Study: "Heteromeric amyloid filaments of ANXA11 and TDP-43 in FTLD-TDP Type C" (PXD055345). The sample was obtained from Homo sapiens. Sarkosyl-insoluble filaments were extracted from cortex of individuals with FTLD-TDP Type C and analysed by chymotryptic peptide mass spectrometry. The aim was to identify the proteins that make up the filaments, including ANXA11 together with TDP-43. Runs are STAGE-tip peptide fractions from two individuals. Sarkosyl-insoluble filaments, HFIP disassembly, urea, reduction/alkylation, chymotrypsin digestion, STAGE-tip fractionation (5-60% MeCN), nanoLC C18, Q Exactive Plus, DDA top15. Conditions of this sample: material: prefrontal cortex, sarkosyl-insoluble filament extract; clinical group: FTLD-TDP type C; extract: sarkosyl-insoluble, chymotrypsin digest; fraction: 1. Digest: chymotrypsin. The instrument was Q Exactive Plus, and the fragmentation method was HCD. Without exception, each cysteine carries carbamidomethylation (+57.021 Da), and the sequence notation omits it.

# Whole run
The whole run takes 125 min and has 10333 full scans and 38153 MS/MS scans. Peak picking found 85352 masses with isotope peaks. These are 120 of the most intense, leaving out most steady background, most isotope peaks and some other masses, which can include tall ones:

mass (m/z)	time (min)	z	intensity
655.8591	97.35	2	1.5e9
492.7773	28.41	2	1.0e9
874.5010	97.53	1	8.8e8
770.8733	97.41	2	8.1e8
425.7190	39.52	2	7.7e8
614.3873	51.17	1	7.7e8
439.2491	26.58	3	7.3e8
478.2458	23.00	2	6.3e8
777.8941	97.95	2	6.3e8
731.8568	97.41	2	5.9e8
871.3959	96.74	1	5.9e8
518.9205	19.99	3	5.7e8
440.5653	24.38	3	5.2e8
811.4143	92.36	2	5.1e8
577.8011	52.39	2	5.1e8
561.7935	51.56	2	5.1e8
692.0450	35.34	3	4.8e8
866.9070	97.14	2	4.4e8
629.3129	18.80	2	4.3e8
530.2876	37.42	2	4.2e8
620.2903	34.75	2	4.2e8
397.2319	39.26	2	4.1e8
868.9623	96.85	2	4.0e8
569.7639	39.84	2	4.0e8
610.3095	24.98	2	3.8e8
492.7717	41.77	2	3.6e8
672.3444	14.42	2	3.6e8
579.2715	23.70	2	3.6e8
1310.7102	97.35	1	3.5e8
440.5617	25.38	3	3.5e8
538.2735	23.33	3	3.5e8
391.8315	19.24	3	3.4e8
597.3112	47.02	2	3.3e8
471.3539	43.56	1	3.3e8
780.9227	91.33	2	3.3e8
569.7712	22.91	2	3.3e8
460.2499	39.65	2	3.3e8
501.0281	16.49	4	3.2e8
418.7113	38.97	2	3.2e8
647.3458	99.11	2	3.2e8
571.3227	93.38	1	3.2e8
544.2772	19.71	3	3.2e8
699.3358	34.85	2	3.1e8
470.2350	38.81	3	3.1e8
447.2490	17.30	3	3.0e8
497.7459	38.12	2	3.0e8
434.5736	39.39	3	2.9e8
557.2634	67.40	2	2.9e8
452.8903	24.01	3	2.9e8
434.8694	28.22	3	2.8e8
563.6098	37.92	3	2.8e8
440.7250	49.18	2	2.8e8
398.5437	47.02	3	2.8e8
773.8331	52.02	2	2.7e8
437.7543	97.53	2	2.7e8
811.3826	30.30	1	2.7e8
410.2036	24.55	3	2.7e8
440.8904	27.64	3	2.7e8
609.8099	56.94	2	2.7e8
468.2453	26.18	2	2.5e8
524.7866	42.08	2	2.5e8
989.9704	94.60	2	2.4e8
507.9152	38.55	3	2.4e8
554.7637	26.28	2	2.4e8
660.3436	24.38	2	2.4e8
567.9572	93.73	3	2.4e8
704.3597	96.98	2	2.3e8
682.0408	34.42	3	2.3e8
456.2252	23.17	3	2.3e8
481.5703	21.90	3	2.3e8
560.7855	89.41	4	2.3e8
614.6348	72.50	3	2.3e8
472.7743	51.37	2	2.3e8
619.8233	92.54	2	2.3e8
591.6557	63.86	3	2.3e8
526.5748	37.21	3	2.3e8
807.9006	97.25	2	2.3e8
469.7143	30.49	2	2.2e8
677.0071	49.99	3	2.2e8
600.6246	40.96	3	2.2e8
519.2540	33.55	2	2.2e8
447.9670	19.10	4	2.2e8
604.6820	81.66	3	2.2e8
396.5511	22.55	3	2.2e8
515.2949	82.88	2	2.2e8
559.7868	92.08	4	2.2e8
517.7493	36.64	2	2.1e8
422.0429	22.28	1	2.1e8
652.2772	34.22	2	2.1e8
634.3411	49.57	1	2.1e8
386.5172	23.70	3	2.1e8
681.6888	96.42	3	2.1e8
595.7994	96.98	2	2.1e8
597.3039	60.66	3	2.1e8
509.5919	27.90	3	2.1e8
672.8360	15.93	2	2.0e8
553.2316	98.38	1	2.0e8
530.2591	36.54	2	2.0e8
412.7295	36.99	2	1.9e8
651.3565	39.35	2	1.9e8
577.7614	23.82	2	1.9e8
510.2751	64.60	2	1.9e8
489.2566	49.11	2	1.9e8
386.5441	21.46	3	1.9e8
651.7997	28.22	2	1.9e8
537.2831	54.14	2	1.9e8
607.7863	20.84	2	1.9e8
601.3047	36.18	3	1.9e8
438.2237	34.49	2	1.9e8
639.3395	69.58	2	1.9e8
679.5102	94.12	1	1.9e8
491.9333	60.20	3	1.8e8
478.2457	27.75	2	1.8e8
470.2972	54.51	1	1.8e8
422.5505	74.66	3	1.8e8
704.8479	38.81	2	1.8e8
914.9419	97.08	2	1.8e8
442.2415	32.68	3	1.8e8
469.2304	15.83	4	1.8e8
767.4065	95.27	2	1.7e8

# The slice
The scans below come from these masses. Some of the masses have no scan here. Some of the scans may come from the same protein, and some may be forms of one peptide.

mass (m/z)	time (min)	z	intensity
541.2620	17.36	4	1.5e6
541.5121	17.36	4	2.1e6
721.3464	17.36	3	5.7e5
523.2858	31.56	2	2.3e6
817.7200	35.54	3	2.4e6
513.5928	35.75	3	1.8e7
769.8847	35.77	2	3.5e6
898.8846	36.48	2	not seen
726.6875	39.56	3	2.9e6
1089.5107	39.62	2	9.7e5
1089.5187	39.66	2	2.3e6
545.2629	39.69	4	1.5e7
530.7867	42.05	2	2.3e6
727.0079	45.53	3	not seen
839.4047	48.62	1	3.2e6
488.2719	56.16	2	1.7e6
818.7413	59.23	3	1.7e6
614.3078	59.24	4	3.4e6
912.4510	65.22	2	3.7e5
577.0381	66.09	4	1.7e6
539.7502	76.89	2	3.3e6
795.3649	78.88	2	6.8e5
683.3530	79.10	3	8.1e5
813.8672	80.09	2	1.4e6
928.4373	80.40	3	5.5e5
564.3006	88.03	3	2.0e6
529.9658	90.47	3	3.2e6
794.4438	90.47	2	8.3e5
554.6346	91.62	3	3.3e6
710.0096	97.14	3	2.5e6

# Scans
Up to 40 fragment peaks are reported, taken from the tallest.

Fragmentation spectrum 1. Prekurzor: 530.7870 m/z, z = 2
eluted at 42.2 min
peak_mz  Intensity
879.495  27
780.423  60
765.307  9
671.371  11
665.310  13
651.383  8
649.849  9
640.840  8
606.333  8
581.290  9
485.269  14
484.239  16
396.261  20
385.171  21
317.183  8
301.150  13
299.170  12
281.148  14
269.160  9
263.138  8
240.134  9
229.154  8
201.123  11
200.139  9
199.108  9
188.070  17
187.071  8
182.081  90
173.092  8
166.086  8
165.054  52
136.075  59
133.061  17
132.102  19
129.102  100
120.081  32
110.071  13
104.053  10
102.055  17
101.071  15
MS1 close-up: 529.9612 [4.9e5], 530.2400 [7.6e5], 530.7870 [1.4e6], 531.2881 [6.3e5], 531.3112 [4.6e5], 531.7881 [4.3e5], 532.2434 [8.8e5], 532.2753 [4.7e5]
Marked peaks: 182.081 y(1) +Y, 281.148 y(2) +V, 665.310 y(6), 200.139 b(2) +KA, 396.261 b(4) +PV, 651.383 b(7) +PTG, 780.423 b(8) +E, 879.495 b(9) +V, 263.138 y(2)-H2O, 385.171 PTGE internal, 484.239 PTGEV internal, 581.290 PVPTGE internal, 102.055 imm E, 136.075 imm Y
Top hit: KAPVPTGEVY
Match confidence: high
Other contenders: none
Source protein: Calnexin (CANX, P27824)

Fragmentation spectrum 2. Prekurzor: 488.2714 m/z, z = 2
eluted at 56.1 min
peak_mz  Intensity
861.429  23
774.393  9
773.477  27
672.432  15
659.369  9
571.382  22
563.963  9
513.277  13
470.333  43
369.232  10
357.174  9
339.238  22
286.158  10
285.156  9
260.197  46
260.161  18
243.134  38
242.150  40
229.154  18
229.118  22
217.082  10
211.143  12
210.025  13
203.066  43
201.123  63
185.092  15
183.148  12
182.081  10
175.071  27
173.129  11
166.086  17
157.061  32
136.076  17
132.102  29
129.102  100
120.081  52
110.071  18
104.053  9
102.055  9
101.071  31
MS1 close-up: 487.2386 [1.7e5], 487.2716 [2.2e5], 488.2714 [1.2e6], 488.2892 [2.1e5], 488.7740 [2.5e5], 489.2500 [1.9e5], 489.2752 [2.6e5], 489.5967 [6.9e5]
Marked peaks: 132.102 y(1) +L, 260.197 y(2) +K, 470.333 y(4) +PI, 571.382 y(5) +T, 672.432 y(6) +T, 773.477 y(7) +T, 203.066 b(2) +SD, 175.071 a(2), 339.238 PIK internal
Top hit: SDTTTPIKL
Match confidence: high
Other contenders: none
Source protein: Vinculin (VCL, P18206)

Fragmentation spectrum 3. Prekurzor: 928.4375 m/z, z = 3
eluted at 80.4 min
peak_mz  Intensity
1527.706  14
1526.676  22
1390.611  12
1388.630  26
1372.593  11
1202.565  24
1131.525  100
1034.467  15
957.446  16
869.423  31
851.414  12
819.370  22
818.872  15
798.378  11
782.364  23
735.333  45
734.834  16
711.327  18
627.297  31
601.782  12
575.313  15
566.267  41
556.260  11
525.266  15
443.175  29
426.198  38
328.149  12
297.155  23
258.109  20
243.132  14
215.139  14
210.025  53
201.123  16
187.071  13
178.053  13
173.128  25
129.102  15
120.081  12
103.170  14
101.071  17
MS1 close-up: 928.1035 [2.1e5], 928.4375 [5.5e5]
Marked peaks: 575.313 y(5), 819.370 y(7) +ED, 1034.467 y(9) +SQ, 1131.525 y(10) +P, 566.267 y(10)(2+), 1202.565 y(11) +A, 601.782 y(11)(2+), 1388.630 y(13) +GE, 957.446 y(18)(2+), 243.132 b(2) +LE, 798.378 b(7), 869.423 b(8) +A, 735.333 y(14)-H2O(2+), 851.414 b(8)-H2O, 215.139 a(2), 187.071 GE internal, 258.109 QE internal, 328.149 EPT internal, 443.175 PTED internal, 556.260 PTEDL internal, 627.297 PTEDLA internal, 101.071 imm Q
Top hit: LEPTEDLAPAQ[Deamidated]EVGEAPSQEDERSAL with an M+1 precursor
Match confidence: medium
Other contenders: LEPTEDLAPAQEVGEAPSQEDERSAL with an M+2 precursor - very low
Source protein: Myotubularin-related protein 5 (SBF1, O95248)

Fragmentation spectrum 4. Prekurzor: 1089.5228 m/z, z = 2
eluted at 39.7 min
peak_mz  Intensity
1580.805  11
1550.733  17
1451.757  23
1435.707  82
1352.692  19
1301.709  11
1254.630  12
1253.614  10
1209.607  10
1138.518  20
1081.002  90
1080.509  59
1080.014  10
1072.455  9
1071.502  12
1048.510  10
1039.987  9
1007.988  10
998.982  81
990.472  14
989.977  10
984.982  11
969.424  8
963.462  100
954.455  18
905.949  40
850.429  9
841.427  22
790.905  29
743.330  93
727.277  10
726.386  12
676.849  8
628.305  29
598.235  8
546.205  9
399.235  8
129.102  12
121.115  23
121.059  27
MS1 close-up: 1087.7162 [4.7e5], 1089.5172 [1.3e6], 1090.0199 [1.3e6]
Marked peaks: 598.235 y(5), 727.277 y(6) +E, 1209.607 y(10), 1435.707 y(12) +PE, 1550.733 y(13) +D, 954.455 y(16)(2+) +KND, 1039.987 y(18)(2+) +GN, 399.235 b(4), 628.305 b(6) +ND, 743.330 b(7) +D, 969.424 b(9) +PE, 1253.614 b(11) +RK, 1352.692 b(12) +V, 676.849 b(12)(2+), 1451.757 b(13) +V, 726.386 b(13)(2+), 1580.805 b(14) +E, 790.905 b(14)(2+), 841.427 b(15)(2+) +T, 905.949 b(16)(2+) +E, 963.462 b(17)(2+) +D, 998.982 b(18)(2+) +A, 989.977 b(18)-H2O(2+), 990.472 b(18)-NH3(2+), 129.102 a(2), 1080.509 p-H2O(2+), 1081.002 p-NH3(2+)
Top hit: VGNKNDDPERKVVETEDAY
Match confidence: high
Other contenders: none
Source protein: Ras-related protein Rab-35 (RAB35, Q15286)

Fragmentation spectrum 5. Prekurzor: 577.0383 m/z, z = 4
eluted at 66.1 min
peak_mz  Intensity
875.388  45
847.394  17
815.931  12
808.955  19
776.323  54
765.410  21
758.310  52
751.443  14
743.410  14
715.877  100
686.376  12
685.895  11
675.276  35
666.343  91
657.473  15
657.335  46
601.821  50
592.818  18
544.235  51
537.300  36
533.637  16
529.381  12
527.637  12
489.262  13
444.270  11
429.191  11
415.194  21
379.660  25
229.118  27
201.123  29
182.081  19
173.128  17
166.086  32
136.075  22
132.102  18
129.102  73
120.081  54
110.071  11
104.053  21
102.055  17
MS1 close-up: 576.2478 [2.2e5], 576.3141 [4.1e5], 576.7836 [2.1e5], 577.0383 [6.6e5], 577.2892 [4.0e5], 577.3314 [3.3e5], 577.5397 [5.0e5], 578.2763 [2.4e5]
Marked peaks: 132.102 y(1) +L, 529.381 y(4) +KRL, 657.473 y(5) +K, 444.270 y(7)(2+) +DD, 537.300 y(9)(2+) +AD, 601.821 y(10)(2+) +E, 666.343 y(11)(2+) +E, 715.877 y(12)(2+) +V, 765.410 y(13)(2+) +V, 815.931 y(14)(2+) +T, 415.194 b(3) +REE, 544.235 b(4) +E, 675.276 b(5) +M, 776.323 b(6) +T, 875.388 b(7) +V, 592.818 y(10)-H2O(2+), 657.335 y(11)-H2O(2+), 758.310 b(6)-H2O, 379.660 b(6)-H2O(2+), 429.191 b(7)-H2O(2+), 847.394 a(7), 173.128 TV-CO internal, 201.123 TV internal, 229.118 VE internal, 102.055 imm E, 104.053 imm M
Top hit: REEEMTVVEEADDDKKRLL
Match confidence: high
Other contenders: none
Source protein: Beta-catenin-like protein 1 (CTNNBL1, Q8WYA6)

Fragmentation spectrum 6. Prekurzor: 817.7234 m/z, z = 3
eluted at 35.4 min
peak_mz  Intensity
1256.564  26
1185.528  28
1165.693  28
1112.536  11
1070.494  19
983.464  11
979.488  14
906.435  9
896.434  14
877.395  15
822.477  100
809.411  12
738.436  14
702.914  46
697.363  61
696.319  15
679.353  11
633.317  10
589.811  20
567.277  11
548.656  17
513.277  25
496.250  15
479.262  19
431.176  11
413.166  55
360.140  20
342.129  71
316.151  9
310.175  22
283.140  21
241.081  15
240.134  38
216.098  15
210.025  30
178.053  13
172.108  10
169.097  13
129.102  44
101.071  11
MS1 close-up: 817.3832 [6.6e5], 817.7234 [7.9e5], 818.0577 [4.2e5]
Marked peaks: 310.175 y(2) +KY, 567.277 y(4) +QE, 696.319 y(5) +E, 809.411 y(6) +L, 896.434 y(7) +S, 983.464 y(8) +S, 1070.494 y(9) +S, 1185.528 y(10) +D, 1256.564 y(11) +A, 877.395 y(16)(2+), 513.277 b(5), 697.363 b(7) +PS, 979.488 b(10) +PGQ, 633.317 b(13)(2+) +SQA, 496.250 b(5)-NH3, 679.353 b(7)-H2O, 283.140 NAP internal, 101.071 imm Q
Top hit: KAQNAPSPGQSQADSSSLEQEKY with an M+1 precursor
Match confidence: high
Other contenders: none
Source protein: Myotubularin-related protein 5 (SBF1, O95248)

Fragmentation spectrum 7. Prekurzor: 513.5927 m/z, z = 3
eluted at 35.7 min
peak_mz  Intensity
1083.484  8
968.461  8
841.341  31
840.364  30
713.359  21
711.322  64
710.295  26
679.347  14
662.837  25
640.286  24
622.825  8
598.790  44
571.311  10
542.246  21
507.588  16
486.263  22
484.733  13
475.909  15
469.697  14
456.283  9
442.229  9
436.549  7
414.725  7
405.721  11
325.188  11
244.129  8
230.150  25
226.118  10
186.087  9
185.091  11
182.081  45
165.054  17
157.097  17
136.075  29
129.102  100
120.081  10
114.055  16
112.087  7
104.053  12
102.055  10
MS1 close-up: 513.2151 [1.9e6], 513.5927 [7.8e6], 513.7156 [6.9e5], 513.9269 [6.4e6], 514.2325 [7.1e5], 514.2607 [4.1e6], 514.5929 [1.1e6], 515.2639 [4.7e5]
Marked peaks: 182.081 y(1) +Y, 640.286 y(5), 711.322 y(6) +A, 840.364 y(7) +E, 968.461 y(8) +K, 484.733 y(8)(2+), 1083.484 y(9) +D, 542.246 y(9)(2+), 598.790 y(10)(2+) +I, 662.837 y(11)(2+) +K, 442.229 y(11)(3+), 713.359 y(12)(2+) +T, 475.909 y(12)(3+), 114.055 b(1) +[Acetyl]-A, 456.283 b(4) +TKI, 571.311 b(5) +D, 414.725 b(7)(2+) +KE, 679.347 b(12)(2+), 325.188 b(3)-H2O, 405.721 b(7)-H2O(2+), 507.588 p-H2O(3+), 230.150 TK internal, 244.129 DK internal, 102.055 imm E, 112.087 imm R-NH3, 136.075 imm Y
Top hit: [Acetyl]-ATKIDKEACRAAY
Match confidence: high
Other contenders: none
Source protein: Coactosin-like protein (COTL1, Q14019)

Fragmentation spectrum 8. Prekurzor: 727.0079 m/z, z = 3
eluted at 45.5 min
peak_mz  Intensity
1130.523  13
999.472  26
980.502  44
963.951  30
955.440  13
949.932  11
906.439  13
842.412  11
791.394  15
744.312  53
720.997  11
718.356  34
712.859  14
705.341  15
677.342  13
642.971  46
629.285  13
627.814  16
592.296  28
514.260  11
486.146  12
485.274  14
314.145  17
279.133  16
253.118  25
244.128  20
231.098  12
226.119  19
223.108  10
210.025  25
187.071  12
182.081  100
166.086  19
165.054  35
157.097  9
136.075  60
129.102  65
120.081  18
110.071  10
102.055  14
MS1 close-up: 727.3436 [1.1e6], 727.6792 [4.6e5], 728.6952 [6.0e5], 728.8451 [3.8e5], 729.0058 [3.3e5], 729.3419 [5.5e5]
Against scan 4, the neutral mass is about 0.97 Da heavier. Moved by the same mass, divided by the ion's charge: scan 4's b(6) to 629.285, b(7) to 744.312, b(12)(2+) to 677.342, b(14)(2+) to 791.394, b(16)(2+) to 906.439.
Marked peaks: 182.081 y(1) +Y, 253.118 y(2) +A, 718.356 y(12)(2+), 157.097 b(2) +VG, 514.260 b(5) +NKN[Deamidated], 629.285 b(6) +D, 744.312 b(7) +D, 677.342 b(12)(2+), 791.394 b(14)(2+) +VE, 906.439 b(16)(2+) +TE, 963.951 b(17)(2+) +D, 999.472 b(18)(2+) +A, 955.440 b(17)-NH3(2+), 129.102 a(2), 720.997 p-H2O(3+), 187.071 DA internal, 231.098 ET internal, 244.128 KN[Deamidated] internal, 102.055 imm E, 136.075 imm Y
Top hit: VGNKN[Deamidated]DDPERKVVETEDAY
Match confidence: low
Other contenders: VGN[Deamidated]KNDDPERKVVETEDAY - low
Source protein: Ras-related protein Rab-35 (RAB35, Q15286)

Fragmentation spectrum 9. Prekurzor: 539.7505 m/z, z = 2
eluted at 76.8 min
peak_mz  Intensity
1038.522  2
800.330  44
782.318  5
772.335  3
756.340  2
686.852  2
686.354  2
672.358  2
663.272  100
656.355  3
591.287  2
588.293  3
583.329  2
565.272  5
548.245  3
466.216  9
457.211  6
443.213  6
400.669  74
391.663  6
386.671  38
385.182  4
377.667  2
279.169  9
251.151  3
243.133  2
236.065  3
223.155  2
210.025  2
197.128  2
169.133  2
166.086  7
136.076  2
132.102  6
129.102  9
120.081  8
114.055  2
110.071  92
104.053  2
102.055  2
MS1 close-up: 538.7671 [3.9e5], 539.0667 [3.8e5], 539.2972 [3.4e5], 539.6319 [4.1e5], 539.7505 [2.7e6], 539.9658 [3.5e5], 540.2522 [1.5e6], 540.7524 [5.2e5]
Marked peaks: 166.086 y(1) +F, 279.169 y(2) +L, 114.055 b(1) +[Acetyl]-A, 385.182 b(3) +RD, 548.245 b(4) +Y, 663.272 b(5) +D, 800.330 b(6) +H, 400.669 b(6)(2+), 457.211 b(7)(2+) +L, 782.318 b(6)-H2O, 391.663 b(6)-H2O(2+), 772.335 a(6), 223.155 HL-CO internal, 251.151 HL internal, 110.071 imm H, 120.081 imm F, 136.076 imm Y
Top hit: [Acetyl]-ARDYDHLF
Match confidence: high
Other contenders: none
Source protein: Ras-related protein Rab-35 (RAB35, Q15286)

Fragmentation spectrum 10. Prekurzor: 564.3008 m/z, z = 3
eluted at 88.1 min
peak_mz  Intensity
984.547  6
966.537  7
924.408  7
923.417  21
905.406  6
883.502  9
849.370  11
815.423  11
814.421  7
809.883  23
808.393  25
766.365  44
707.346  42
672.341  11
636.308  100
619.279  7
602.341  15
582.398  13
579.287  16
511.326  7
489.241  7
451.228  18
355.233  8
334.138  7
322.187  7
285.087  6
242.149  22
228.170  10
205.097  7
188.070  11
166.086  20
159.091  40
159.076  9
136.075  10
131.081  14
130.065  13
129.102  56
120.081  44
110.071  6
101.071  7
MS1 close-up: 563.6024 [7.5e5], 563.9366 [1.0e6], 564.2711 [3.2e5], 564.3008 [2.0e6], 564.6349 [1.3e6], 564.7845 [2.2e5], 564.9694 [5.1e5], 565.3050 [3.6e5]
Marked peaks: 166.086 y(1) +F, 322.187 y(2) +R, 451.228 y(3) +E, 579.287 y(4) +Q, 636.308 y(5) +G, 707.346 y(6) +A, 808.393 y(7) +T, 923.417 y(8) +D, 228.170 b(2) +VK, 582.398 b(5) +LQI, 883.502 b(7) +WD, 984.547 b(8) +T, 619.279 y(5)-NH3, 905.406 y(8)-H2O, 966.537 b(8)-H2O, 242.149 LQ internal, 355.233 LQI internal, 101.071 imm Q, 120.081 imm F, 159.091 imm W
Top hit: VKLQIWDTAGQERF
Match confidence: fairly high
Other contenders: none
Source protein: Ras-related protein Rab-35 (RAB35, Q15286) (or a close relative)

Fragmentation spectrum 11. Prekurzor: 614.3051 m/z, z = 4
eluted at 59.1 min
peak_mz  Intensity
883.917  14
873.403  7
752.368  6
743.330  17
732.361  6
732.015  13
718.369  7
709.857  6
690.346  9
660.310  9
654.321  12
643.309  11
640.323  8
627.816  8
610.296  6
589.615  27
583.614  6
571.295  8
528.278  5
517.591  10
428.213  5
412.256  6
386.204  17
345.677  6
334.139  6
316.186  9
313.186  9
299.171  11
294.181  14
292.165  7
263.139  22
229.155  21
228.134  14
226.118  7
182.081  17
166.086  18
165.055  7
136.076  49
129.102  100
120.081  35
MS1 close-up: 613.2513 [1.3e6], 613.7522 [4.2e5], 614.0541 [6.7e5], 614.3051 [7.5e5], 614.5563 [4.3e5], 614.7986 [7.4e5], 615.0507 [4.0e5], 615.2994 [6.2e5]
Marked peaks: 166.086 y(1) +F, 294.181 y(2) +K, 528.278 y(4) +AY, 643.309 y(5) +D, 873.403 y(7) +TE, 743.330 b(7), 610.296 b(6)-H2O, 129.102 a(2), 292.165 YK internal, 120.081 imm F, 136.076 imm Y
Top hit: VGNKNDDPERKVVETEDAYKF with an M+1 precursor
Match confidence: fairly high
Other contenders: none
Source protein: Ras-related protein Rab-35 (RAB35, Q15286)

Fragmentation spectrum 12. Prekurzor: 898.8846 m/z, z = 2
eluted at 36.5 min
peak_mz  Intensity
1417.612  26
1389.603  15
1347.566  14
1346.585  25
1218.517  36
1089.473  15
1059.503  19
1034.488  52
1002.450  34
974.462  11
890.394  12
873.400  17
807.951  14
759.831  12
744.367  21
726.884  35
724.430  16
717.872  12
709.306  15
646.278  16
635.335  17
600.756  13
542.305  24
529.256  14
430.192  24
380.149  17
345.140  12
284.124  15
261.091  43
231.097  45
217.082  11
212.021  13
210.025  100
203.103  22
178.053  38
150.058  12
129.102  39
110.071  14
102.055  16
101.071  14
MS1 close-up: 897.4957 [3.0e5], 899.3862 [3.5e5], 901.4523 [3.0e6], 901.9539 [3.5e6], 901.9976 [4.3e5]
Marked peaks: 150.058 y(1) +M, 380.149 y(3) +TE, 542.305 b(5), 744.367 b(7) +SD, 873.400 b(8) +E, 1002.450 b(9) +E, 1089.473 b(10) +S, 1218.517 b(11) +E, 1346.585 b(12) +Q, 1417.612 b(13) +A, 709.306 b(13)(2+), 759.831 b(14)(2+) +T, 261.091 y(2)-H2O, 600.756 b(11)-H2O(2+), 345.140 SEQ internal, 430.192 NISD internal, 101.071 imm Q, 102.055 imm E
Top hit: GRTNISDEESEQATEM
Match confidence: high
Other contenders: none
Source protein: Vinculin (VCL, P18206)

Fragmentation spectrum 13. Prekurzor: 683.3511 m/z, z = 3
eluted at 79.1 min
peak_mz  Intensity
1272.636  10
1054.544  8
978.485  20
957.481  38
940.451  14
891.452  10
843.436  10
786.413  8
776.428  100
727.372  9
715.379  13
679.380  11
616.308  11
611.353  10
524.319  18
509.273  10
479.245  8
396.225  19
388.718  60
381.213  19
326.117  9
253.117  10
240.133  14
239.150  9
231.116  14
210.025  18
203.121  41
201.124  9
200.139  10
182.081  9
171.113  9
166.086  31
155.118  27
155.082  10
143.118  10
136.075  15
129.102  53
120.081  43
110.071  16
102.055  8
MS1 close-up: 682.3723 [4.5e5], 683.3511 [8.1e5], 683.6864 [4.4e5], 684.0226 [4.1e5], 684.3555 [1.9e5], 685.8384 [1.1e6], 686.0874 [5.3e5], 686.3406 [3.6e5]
Marked peaks: 166.086 y(1) +F, 253.117 y(2) +S, 381.213 y(3) +K, 509.273 y(4) +Q, 679.380 y(6) +GL, 776.428 y(7) +P, 388.718 y(7)(2+), 891.452 y(8) +D, 978.485 y(9) +S, 231.116 b(2) +VM, 616.308 b(6), 715.379 b(7) +V, 786.413 b(8) +A, 843.436 b(9) +G, 957.481 b(10) +N, 479.245 b(10)(2+), 1272.636 b(13) +ISD, 940.451 b(10)-NH3, 203.121 a(2), 143.118 AV-CO internal, 155.082 PG internal, 171.113 AV internal, 200.139 AK internal, 201.124 IS internal, 396.225 PGLQ internal, 524.319 PGLQK internal, 611.353 PGLQKS internal, 120.081 imm F
Top hit: VMDAKAVAGNISDPGLQKSF
Match confidence: high
Other contenders: none
Source protein: Vinculin (VCL, P18206)

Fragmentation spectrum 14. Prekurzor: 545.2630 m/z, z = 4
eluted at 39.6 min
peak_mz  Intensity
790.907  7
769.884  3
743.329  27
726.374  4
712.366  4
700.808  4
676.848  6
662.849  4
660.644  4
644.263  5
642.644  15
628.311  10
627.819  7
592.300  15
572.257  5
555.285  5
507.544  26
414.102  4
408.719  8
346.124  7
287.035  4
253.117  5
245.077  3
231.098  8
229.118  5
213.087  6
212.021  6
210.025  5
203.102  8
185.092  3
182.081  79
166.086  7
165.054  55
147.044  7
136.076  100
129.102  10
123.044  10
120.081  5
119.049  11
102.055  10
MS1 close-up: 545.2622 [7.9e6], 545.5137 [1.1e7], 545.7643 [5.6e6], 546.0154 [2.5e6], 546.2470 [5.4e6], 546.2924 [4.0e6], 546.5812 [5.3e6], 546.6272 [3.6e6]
The same neutral mass as scan 4, in a different charge state and at about the same time. Shared peaks include scan 4's b(6), b(7), b(12)(2+), b(13)(2+) and b(14)(2+).
Marked peaks: 182.081 y(1) +Y, 253.117 y(2) +A, 628.311 b(6), 743.329 b(7) +D, 676.848 b(12)(2+), 726.374 b(13)(2+) +V, 790.907 b(14)(2+) +E, 642.644 b(17)(3+) +TED, 129.102 a(2), 185.092 DP-CO internal, 203.102 ET-CO internal, 213.087 DP internal, 229.118 VE internal, 231.098 ET internal, 245.077 ED internal, 346.124 TED internal, 102.055 imm E, 136.076 imm Y
Top hit: VGNKNDDPERKVVETEDAY
Match confidence: fairly high
Other contenders: none
Source protein: Ras-related protein Rab-35 (RAB35, Q15286)

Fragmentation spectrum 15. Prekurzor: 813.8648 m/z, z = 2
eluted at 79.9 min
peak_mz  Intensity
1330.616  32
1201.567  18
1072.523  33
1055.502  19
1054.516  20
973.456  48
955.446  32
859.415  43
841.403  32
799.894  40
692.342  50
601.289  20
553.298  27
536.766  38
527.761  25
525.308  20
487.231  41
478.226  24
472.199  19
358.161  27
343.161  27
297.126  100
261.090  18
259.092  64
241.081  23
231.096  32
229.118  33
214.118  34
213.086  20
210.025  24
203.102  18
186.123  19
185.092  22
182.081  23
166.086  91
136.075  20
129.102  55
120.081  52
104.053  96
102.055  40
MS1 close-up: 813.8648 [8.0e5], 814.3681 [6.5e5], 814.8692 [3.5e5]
Marked peaks: 166.086 y(1) +F, 297.126 y(2) +M, 231.096 b(2) +ET, 859.415 b(8), 973.456 b(9) +N, 487.231 b(9)(2+), 1072.523 b(10) +V, 536.766 b(10)(2+), 1201.567 b(11) +E, 601.289 b(11)(2+), 1330.616 b(12) +E, 213.086 b(2)-H2O, 841.403 b(8)-H2O, 955.446 b(9)-H2O, 478.226 b(9)-H2O(2+), 1054.516 b(10)-H2O, 1055.502 b(10)-NH3, 527.761 b(10)-H2O(2+), 102.055 a(1), 203.102 a(2), 186.123 NV-CO internal, 214.118 NV internal, 229.118 VE internal, 241.081 EE-H2O internal, 259.092 EE internal, 261.090 EM internal, 343.161 ENV internal, 358.161 VEE internal, 104.053 imm M, 120.081 imm F
Top hit: ETSAKENVNVEEMF
Match confidence: high
Other contenders: none
Source protein: Ras-related protein Rab-35 (RAB35, Q15286)

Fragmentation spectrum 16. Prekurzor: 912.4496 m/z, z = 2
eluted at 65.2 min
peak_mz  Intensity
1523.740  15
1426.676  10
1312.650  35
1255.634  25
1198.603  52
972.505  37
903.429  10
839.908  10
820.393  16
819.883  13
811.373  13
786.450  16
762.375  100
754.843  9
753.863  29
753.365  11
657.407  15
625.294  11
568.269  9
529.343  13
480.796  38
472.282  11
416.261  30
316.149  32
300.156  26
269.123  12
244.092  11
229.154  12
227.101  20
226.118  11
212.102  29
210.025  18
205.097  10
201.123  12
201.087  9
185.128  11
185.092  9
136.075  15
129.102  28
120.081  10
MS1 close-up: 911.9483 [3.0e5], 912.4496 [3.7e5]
Marked peaks: 416.261 y(4), 529.343 y(5) +I, 657.407 y(6) +Q, 786.450 y(7) +E, 972.505 y(9) +GE, 1198.603 y(11) +PE, 1255.634 y(12) +G, 1312.650 y(13) +G, 1426.676 y(14) +N, 1523.740 y(15) +P, 762.375 y(15)(2+), 819.883 y(16)(2+) +D, 185.128 b(2) +LA, 300.156 b(3) +D, 568.269 b(6) +PNG, 625.294 b(7) +G, 753.365 y(15)-H2O(2+), 753.863 y(15)-NH3(2+), 811.373 y(16)-NH3(2+), 903.429 p-NH3(2+), 212.102 PN internal, 227.101 PE internal, 269.123 PNG internal
Top hit: LADPNGGPEGEEQIRGAL with an M+1 precursor
Match confidence: high
Other contenders: none
Source protein: Vinculin (VCL, P18206)

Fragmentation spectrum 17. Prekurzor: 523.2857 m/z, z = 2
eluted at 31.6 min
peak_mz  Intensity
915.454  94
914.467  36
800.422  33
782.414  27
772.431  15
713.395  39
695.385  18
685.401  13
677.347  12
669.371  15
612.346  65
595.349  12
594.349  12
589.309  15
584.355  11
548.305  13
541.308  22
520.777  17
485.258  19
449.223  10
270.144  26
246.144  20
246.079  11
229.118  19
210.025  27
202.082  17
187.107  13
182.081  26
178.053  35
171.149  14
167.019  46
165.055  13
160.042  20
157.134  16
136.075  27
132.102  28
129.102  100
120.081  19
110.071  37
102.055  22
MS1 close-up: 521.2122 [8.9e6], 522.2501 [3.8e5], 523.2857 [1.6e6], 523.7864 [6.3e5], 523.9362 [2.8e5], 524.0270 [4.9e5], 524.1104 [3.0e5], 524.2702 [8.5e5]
Marked peaks: 132.102 y(1) +L, 246.144 y(2) +N, 541.308 b(5), 612.346 b(6) +A, 713.395 b(7) +T, 800.422 b(8) +S, 914.467 b(9) +N, 229.118 y(2)-NH3, 695.385 b(7)-H2O, 782.414 b(8)-H2O, 449.223 b(9)-NH3(2+), 157.134 a(2), 685.401 a(7), 772.431 a(8), 102.055 imm E
Top hit: AIREAATSNL
Match confidence: high
Other contenders: none
Source protein: Serine/threonine-protein phosphatase 2A 65 kDa regulatory subunit A alpha isoform (PPP2R1A, P30153)

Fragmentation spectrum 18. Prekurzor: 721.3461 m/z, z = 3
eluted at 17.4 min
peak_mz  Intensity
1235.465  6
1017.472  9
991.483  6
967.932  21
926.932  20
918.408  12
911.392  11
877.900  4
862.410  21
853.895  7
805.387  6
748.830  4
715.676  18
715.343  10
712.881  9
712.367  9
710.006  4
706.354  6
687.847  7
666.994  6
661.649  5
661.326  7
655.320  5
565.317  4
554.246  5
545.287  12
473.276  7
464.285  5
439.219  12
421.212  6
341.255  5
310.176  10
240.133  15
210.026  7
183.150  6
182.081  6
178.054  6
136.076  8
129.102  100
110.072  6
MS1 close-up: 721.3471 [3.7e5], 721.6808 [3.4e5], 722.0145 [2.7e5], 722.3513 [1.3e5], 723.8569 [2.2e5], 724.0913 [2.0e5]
Marked peaks: 182.081 y(1) +Y, 310.176 y(2) +K, 439.219 y(3) +E, 554.246 y(4) +D, 1235.465 y(10), 911.392 y(16)(2+), 967.932 y(17)(2+) +I, 1017.472 y(18)(2+) +V, 341.255 b(3) +KVI, 464.285 b(9)(2+), 565.317 b(11)(2+) +SD, 862.410 b(16)(2+), 926.932 b(17)(2+) +E, 421.212 y(3)-H2O, 853.895 b(16)-NH3(2+), 715.343 p-H2O(3+), 715.676 p-NH3(3+), 136.076 imm Y
Top hit: KVIGKGSEKSDDNSYDEKY
Match confidence: high
Other contenders: none
Source protein: Serine--tRNA ligase, cytoplasmic (SARS1, P49591)

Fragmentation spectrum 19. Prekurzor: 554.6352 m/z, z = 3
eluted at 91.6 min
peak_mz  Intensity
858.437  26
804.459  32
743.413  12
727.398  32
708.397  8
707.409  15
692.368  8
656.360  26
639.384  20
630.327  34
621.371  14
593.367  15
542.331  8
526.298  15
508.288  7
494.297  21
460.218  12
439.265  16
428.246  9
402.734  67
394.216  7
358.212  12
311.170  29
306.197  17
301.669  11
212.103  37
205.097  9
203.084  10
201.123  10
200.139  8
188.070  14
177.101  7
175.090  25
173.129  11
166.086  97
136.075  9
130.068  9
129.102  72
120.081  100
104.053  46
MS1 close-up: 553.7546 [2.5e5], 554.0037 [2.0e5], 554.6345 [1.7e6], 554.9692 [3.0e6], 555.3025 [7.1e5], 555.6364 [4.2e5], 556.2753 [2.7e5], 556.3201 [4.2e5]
Marked peaks: 166.086 y(1) +F, 494.297 y(4) +KSI, 593.367 y(5) +V, 707.409 y(6) +N, 804.459 y(7) +P, 402.734 y(7)(2+), 203.084 b(2) +MA, 460.218 b(4) +KE, 630.327 b(6) +GL, 743.413 b(7) +L, 858.437 b(8) +D, 692.368 b(13)(2+), 394.216 y(7)-NH3(2+), 175.090 a(2), 173.129 SI-CO internal, 200.139 AK internal, 201.123 SI internal, 212.103 PN internal, 311.170 PNV internal, 439.265 PNVK internal, 526.298 PNVKS internal, 639.384 PNVKSI internal, 104.053 imm M, 120.081 imm F
Top hit: MAKEGLLDPNVKSIF
Match confidence: high
Other contenders: none
Source protein: ERI1 exoribonuclease 3 (ERI3, O43414)

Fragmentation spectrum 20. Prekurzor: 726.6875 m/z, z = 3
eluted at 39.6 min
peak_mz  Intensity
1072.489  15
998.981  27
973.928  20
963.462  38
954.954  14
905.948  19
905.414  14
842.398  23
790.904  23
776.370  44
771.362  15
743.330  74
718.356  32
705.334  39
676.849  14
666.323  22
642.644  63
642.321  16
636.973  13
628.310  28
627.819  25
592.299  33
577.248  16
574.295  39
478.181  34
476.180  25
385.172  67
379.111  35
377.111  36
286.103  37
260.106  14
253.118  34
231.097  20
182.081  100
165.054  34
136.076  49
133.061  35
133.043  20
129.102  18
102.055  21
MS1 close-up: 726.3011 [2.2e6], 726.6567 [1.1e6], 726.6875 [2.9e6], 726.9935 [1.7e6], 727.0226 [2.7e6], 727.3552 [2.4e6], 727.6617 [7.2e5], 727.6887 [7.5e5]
The same neutral mass as scan 4, at another charge and at about the same time. Recurring here: that scan's b(6), b(7), b(12)(2+), b(14)(2+), b(16)(2+), b(17)(2+) and b(18)(2+).
Marked peaks: 182.081 y(1) +Y, 253.118 y(2) +A, 718.356 y(12)(2+), 628.310 b(6), 743.330 b(7) +D, 676.849 b(12)(2+), 790.904 b(14)(2+) +VE, 905.948 b(16)(2+) +TE, 963.462 b(17)(2+) +D, 998.981 b(18)(2+) +A, 954.954 b(17)-NH3(2+), 129.102 a(2), 102.055 imm E, 136.076 imm Y
Top hit: VGNKNDDPERKVVETEDAY
Match confidence: fairly high
Other contenders: none
Source protein: Ras-related protein Rab-35 (RAB35, Q15286)

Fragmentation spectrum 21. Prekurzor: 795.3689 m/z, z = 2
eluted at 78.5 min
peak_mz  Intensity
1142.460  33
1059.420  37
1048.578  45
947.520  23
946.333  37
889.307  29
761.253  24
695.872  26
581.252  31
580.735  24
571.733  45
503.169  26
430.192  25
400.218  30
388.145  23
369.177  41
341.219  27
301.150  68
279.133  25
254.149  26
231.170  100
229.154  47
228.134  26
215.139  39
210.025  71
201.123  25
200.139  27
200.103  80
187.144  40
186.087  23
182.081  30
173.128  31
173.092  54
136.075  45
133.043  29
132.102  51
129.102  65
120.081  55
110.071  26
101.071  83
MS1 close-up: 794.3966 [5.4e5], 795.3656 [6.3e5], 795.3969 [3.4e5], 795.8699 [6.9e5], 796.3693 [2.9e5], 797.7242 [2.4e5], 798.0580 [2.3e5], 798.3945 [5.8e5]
Marked peaks: 132.102 y(1) +L, 231.170 y(2) +V, 388.145 b(4), 503.169 b(5) +D, 761.253 b(7) +EE, 889.307 b(8) +Q, 946.333 b(9) +G, 1059.420 b(10) +L, 341.219 y(3)-H2O, 1142.460 b(11)-H2O, 301.150 TAQ internal, 400.218 QGLT internal, 101.071 imm Q
Top hit: SGQDDEEQGLTAQVL
Match confidence: high
Other contenders: none
Source protein: Vesicle transport protein SFT2A (SFT2D1, Q8WV19)

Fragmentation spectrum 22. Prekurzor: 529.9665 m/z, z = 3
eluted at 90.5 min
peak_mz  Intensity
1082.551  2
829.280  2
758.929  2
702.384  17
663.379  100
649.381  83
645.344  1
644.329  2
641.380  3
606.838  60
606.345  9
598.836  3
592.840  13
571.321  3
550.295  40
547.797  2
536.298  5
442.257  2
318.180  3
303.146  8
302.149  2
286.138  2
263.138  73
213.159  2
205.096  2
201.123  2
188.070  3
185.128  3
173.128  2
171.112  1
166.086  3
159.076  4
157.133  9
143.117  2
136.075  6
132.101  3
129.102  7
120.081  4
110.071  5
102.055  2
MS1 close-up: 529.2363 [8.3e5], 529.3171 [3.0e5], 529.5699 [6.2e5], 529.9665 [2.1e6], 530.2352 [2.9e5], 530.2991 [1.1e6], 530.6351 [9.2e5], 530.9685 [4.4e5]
Marked peaks: 166.086 y(1) +F, 263.138 y(2) +P, 702.384 y(12)(2+), 758.929 y(13)(2+) +L, 185.128 b(2) +AL, 442.257 b(8)(2+), 550.295 b(10)(2+) +SE, 606.838 b(11)(2+) +L, 663.379 b(12)(2+) +L, 1082.551 b(10)-NH3, 157.133 a(2), 143.117 LG-CO internal, 171.112 LG internal, 286.138 GVE internal, 102.055 imm E, 120.081 imm F
Top hit: ALGVERTRSELLPF
Match confidence: high
Other contenders: none
Source protein: Serine/threonine-protein phosphatase 2A 65 kDa regulatory subunit A alpha isoform (PPP2R1A, P30153) (or a close relative)

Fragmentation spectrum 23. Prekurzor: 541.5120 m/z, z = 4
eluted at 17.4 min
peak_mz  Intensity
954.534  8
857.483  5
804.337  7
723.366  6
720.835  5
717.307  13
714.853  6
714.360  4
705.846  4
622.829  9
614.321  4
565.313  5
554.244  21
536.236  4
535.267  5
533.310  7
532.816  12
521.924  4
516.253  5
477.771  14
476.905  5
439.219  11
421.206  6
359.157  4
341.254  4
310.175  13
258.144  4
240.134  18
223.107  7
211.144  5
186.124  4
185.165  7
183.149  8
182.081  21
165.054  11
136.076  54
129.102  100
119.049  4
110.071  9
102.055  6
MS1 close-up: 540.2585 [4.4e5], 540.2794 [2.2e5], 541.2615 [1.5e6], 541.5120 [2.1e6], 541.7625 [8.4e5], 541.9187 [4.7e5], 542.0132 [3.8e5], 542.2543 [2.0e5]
Marked peaks: 182.081 y(1) +Y, 310.175 y(2) +K, 439.219 y(3) +E, 554.244 y(4) +D, 717.307 y(5) +Y, 359.157 y(5)(2+), 804.337 y(6) +S, 341.254 b(3) +KVI, 565.313 b(11)(2+), 622.829 b(12)(2+) +D, 723.366 b(14)(2+) +NS, 421.206 y(3)-H2O, 536.236 y(4)-H2O, 211.144 b(2)-NH3, 714.360 b(14)-H2O(2+), 714.853 b(14)-NH3(2+), 186.124 GK internal, 240.134 EK-H2O internal, 258.144 EK internal, 102.055 imm E, 136.076 imm Y
Top hit: KVIGKGSEKSDDNSYDEKY with an M+1 precursor
Match confidence: high
Other contenders: none
Source protein: Serine--tRNA ligase, cytoplasmic (SARS1, P49591)

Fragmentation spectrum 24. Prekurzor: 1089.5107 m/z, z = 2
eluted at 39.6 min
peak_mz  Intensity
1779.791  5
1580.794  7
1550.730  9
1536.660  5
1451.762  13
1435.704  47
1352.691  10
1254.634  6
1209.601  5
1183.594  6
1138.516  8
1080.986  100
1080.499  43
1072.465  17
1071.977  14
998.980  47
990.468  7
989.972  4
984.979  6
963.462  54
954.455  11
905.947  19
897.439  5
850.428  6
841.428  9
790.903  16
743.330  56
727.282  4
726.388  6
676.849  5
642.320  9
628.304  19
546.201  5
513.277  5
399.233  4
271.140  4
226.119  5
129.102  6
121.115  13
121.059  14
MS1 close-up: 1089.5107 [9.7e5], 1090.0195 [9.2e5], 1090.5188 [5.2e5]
Same neutral mass as scan 14, at another charge and at about the same time. Recurring here: that scan's b(6), b(7), b(12)(2+), b(13)(2+) and b(14)(2+).
Marked peaks: 727.282 y(6), 1209.601 y(10), 1435.704 y(12) +PE, 1550.730 y(13) +D, 1779.791 y(15) +ND, 954.455 y(16)(2+) +K, 271.140 b(3) +VGN, 399.233 b(4) +K, 513.277 b(5) +N, 628.304 b(6) +D, 743.330 b(7) +D, 1352.691 b(12), 676.849 b(12)(2+), 1451.762 b(13) +V, 726.388 b(13)(2+), 1580.794 b(14) +E, 790.903 b(14)(2+), 841.428 b(15)(2+) +T, 905.947 b(16)(2+) +E, 963.462 b(17)(2+) +D, 998.980 b(18)(2+) +A, 897.439 b(16)-NH3(2+), 989.972 b(18)-H2O(2+), 990.468 b(18)-NH3(2+), 129.102 a(2)
Top hit: VGNKNDDPERKVVETEDAY
Match confidence: fairly high
Other contenders: none
Source protein: Ras-related protein Rab-35 (RAB35, Q15286)

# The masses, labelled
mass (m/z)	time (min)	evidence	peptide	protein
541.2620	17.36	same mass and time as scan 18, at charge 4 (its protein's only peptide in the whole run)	KVIGKGSEKSDDNSYDEKY	SARS1 (rests on one peptide)
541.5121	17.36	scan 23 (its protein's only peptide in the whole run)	KVIGKGSEKSDDNSYDEKY with an M+1 precursor	SARS1 (rests on one peptide)
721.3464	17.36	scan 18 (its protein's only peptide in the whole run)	KVIGKGSEKSDDNSYDEKY	SARS1 (rests on one peptide)
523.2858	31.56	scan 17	AIREAATSNL	PPP2R1A
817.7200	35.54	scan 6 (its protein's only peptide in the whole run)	KAQNAPSPGQSQADSSSLEQEKY with an M+1 precursor	SBF1 (rests on one peptide)
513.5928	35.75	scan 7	[Acetyl]-ATKIDKEACRAAY	COTL1
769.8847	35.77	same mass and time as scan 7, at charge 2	[Acetyl]-ATKIDKEACRAAY	COTL1
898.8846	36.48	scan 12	GRTNISDEESEQATEM	VCL
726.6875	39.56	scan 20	VGNKNDDPERKVVETEDAY	RAB35
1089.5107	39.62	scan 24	VGNKNDDPERKVVETEDAY	RAB35
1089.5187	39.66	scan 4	VGNKNDDPERKVVETEDAY	RAB35
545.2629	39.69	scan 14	VGNKNDDPERKVVETEDAY	RAB35
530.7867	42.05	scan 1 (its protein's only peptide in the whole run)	KAPVPTGEVY	CANX (rests on one peptide)
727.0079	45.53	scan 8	VGNKN[Deamidated]DDPERKVVETEDAY (site uncertain)	RAB35
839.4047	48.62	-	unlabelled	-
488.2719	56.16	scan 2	SDTTTPIKL	VCL
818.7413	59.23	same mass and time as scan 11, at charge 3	VGNKNDDPERKVVETEDAYKF with an M+1 precursor	RAB35
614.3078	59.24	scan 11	VGNKNDDPERKVVETEDAYKF with an M+1 precursor	RAB35
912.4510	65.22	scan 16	LADPNGGPEGEEQIRGAL with an M+1 precursor	VCL
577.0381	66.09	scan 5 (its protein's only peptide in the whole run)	REEEMTVVEEADDDKKRLL	CTNNBL1 (rests on one peptide)
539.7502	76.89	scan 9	[Acetyl]-ARDYDHLF	RAB35
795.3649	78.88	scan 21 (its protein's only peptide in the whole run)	SGQDDEEQGLTAQVL	SFT2D1 (rests on one peptide)
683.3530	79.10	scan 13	VMDAKAVAGNISDPGLQKSF	VCL
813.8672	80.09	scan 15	ETSAKENVNVEEMF	RAB35
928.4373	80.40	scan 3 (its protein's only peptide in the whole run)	LEPTEDLAPAQ[Deamidated]EVGEAPSQEDERSAL with an M+1 precursor (uncertain)	SBF1 (rests on one peptide)
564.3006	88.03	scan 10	VKLQIWDTAGQERF	RAB35 (or a close relative)
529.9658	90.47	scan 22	ALGVERTRSELLPF	PPP2R1A (or a close relative)
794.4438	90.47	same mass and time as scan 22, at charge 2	ALGVERTRSELLPF	PPP2R1A (or a close relative)
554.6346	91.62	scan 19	MAKEGLLDPNVKSIF	ERI3
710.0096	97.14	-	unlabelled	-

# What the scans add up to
- Scans 2, 12, 13 and 16: 4 peptides of Vinculin (VCL, P18206). These scans cover residues 395-412, 600-608, 798-817 and 1075-1090 of its 1134 residues.
- Scans 3 and 6: 2 peptides of Myotubularin-related protein 5 (SBF1, O95248). These scans cover residues 700-725 and 1223-1245 of its 1868 residues.
- Scans 4, 8, 9, 10, 11, 14, 15, 20 and 24: 5 peptides of Ras-related protein Rab-35 (RAB35, Q15286). These scans cover residues 2-9, 57-70, 118-138 and 148-161 of its 201 residues. 1 of the peptides could also come from a close relative.
- Scans 17 and 22: 2 peptides of Serine/threonine-protein phosphatase 2A 65 kDa regulatory subunit A alpha isoform (PPP2R1A, P30153). These scans cover residues 41-54 and 457-466 of its 589 residues. 1 of the peptides could also come from a close relative.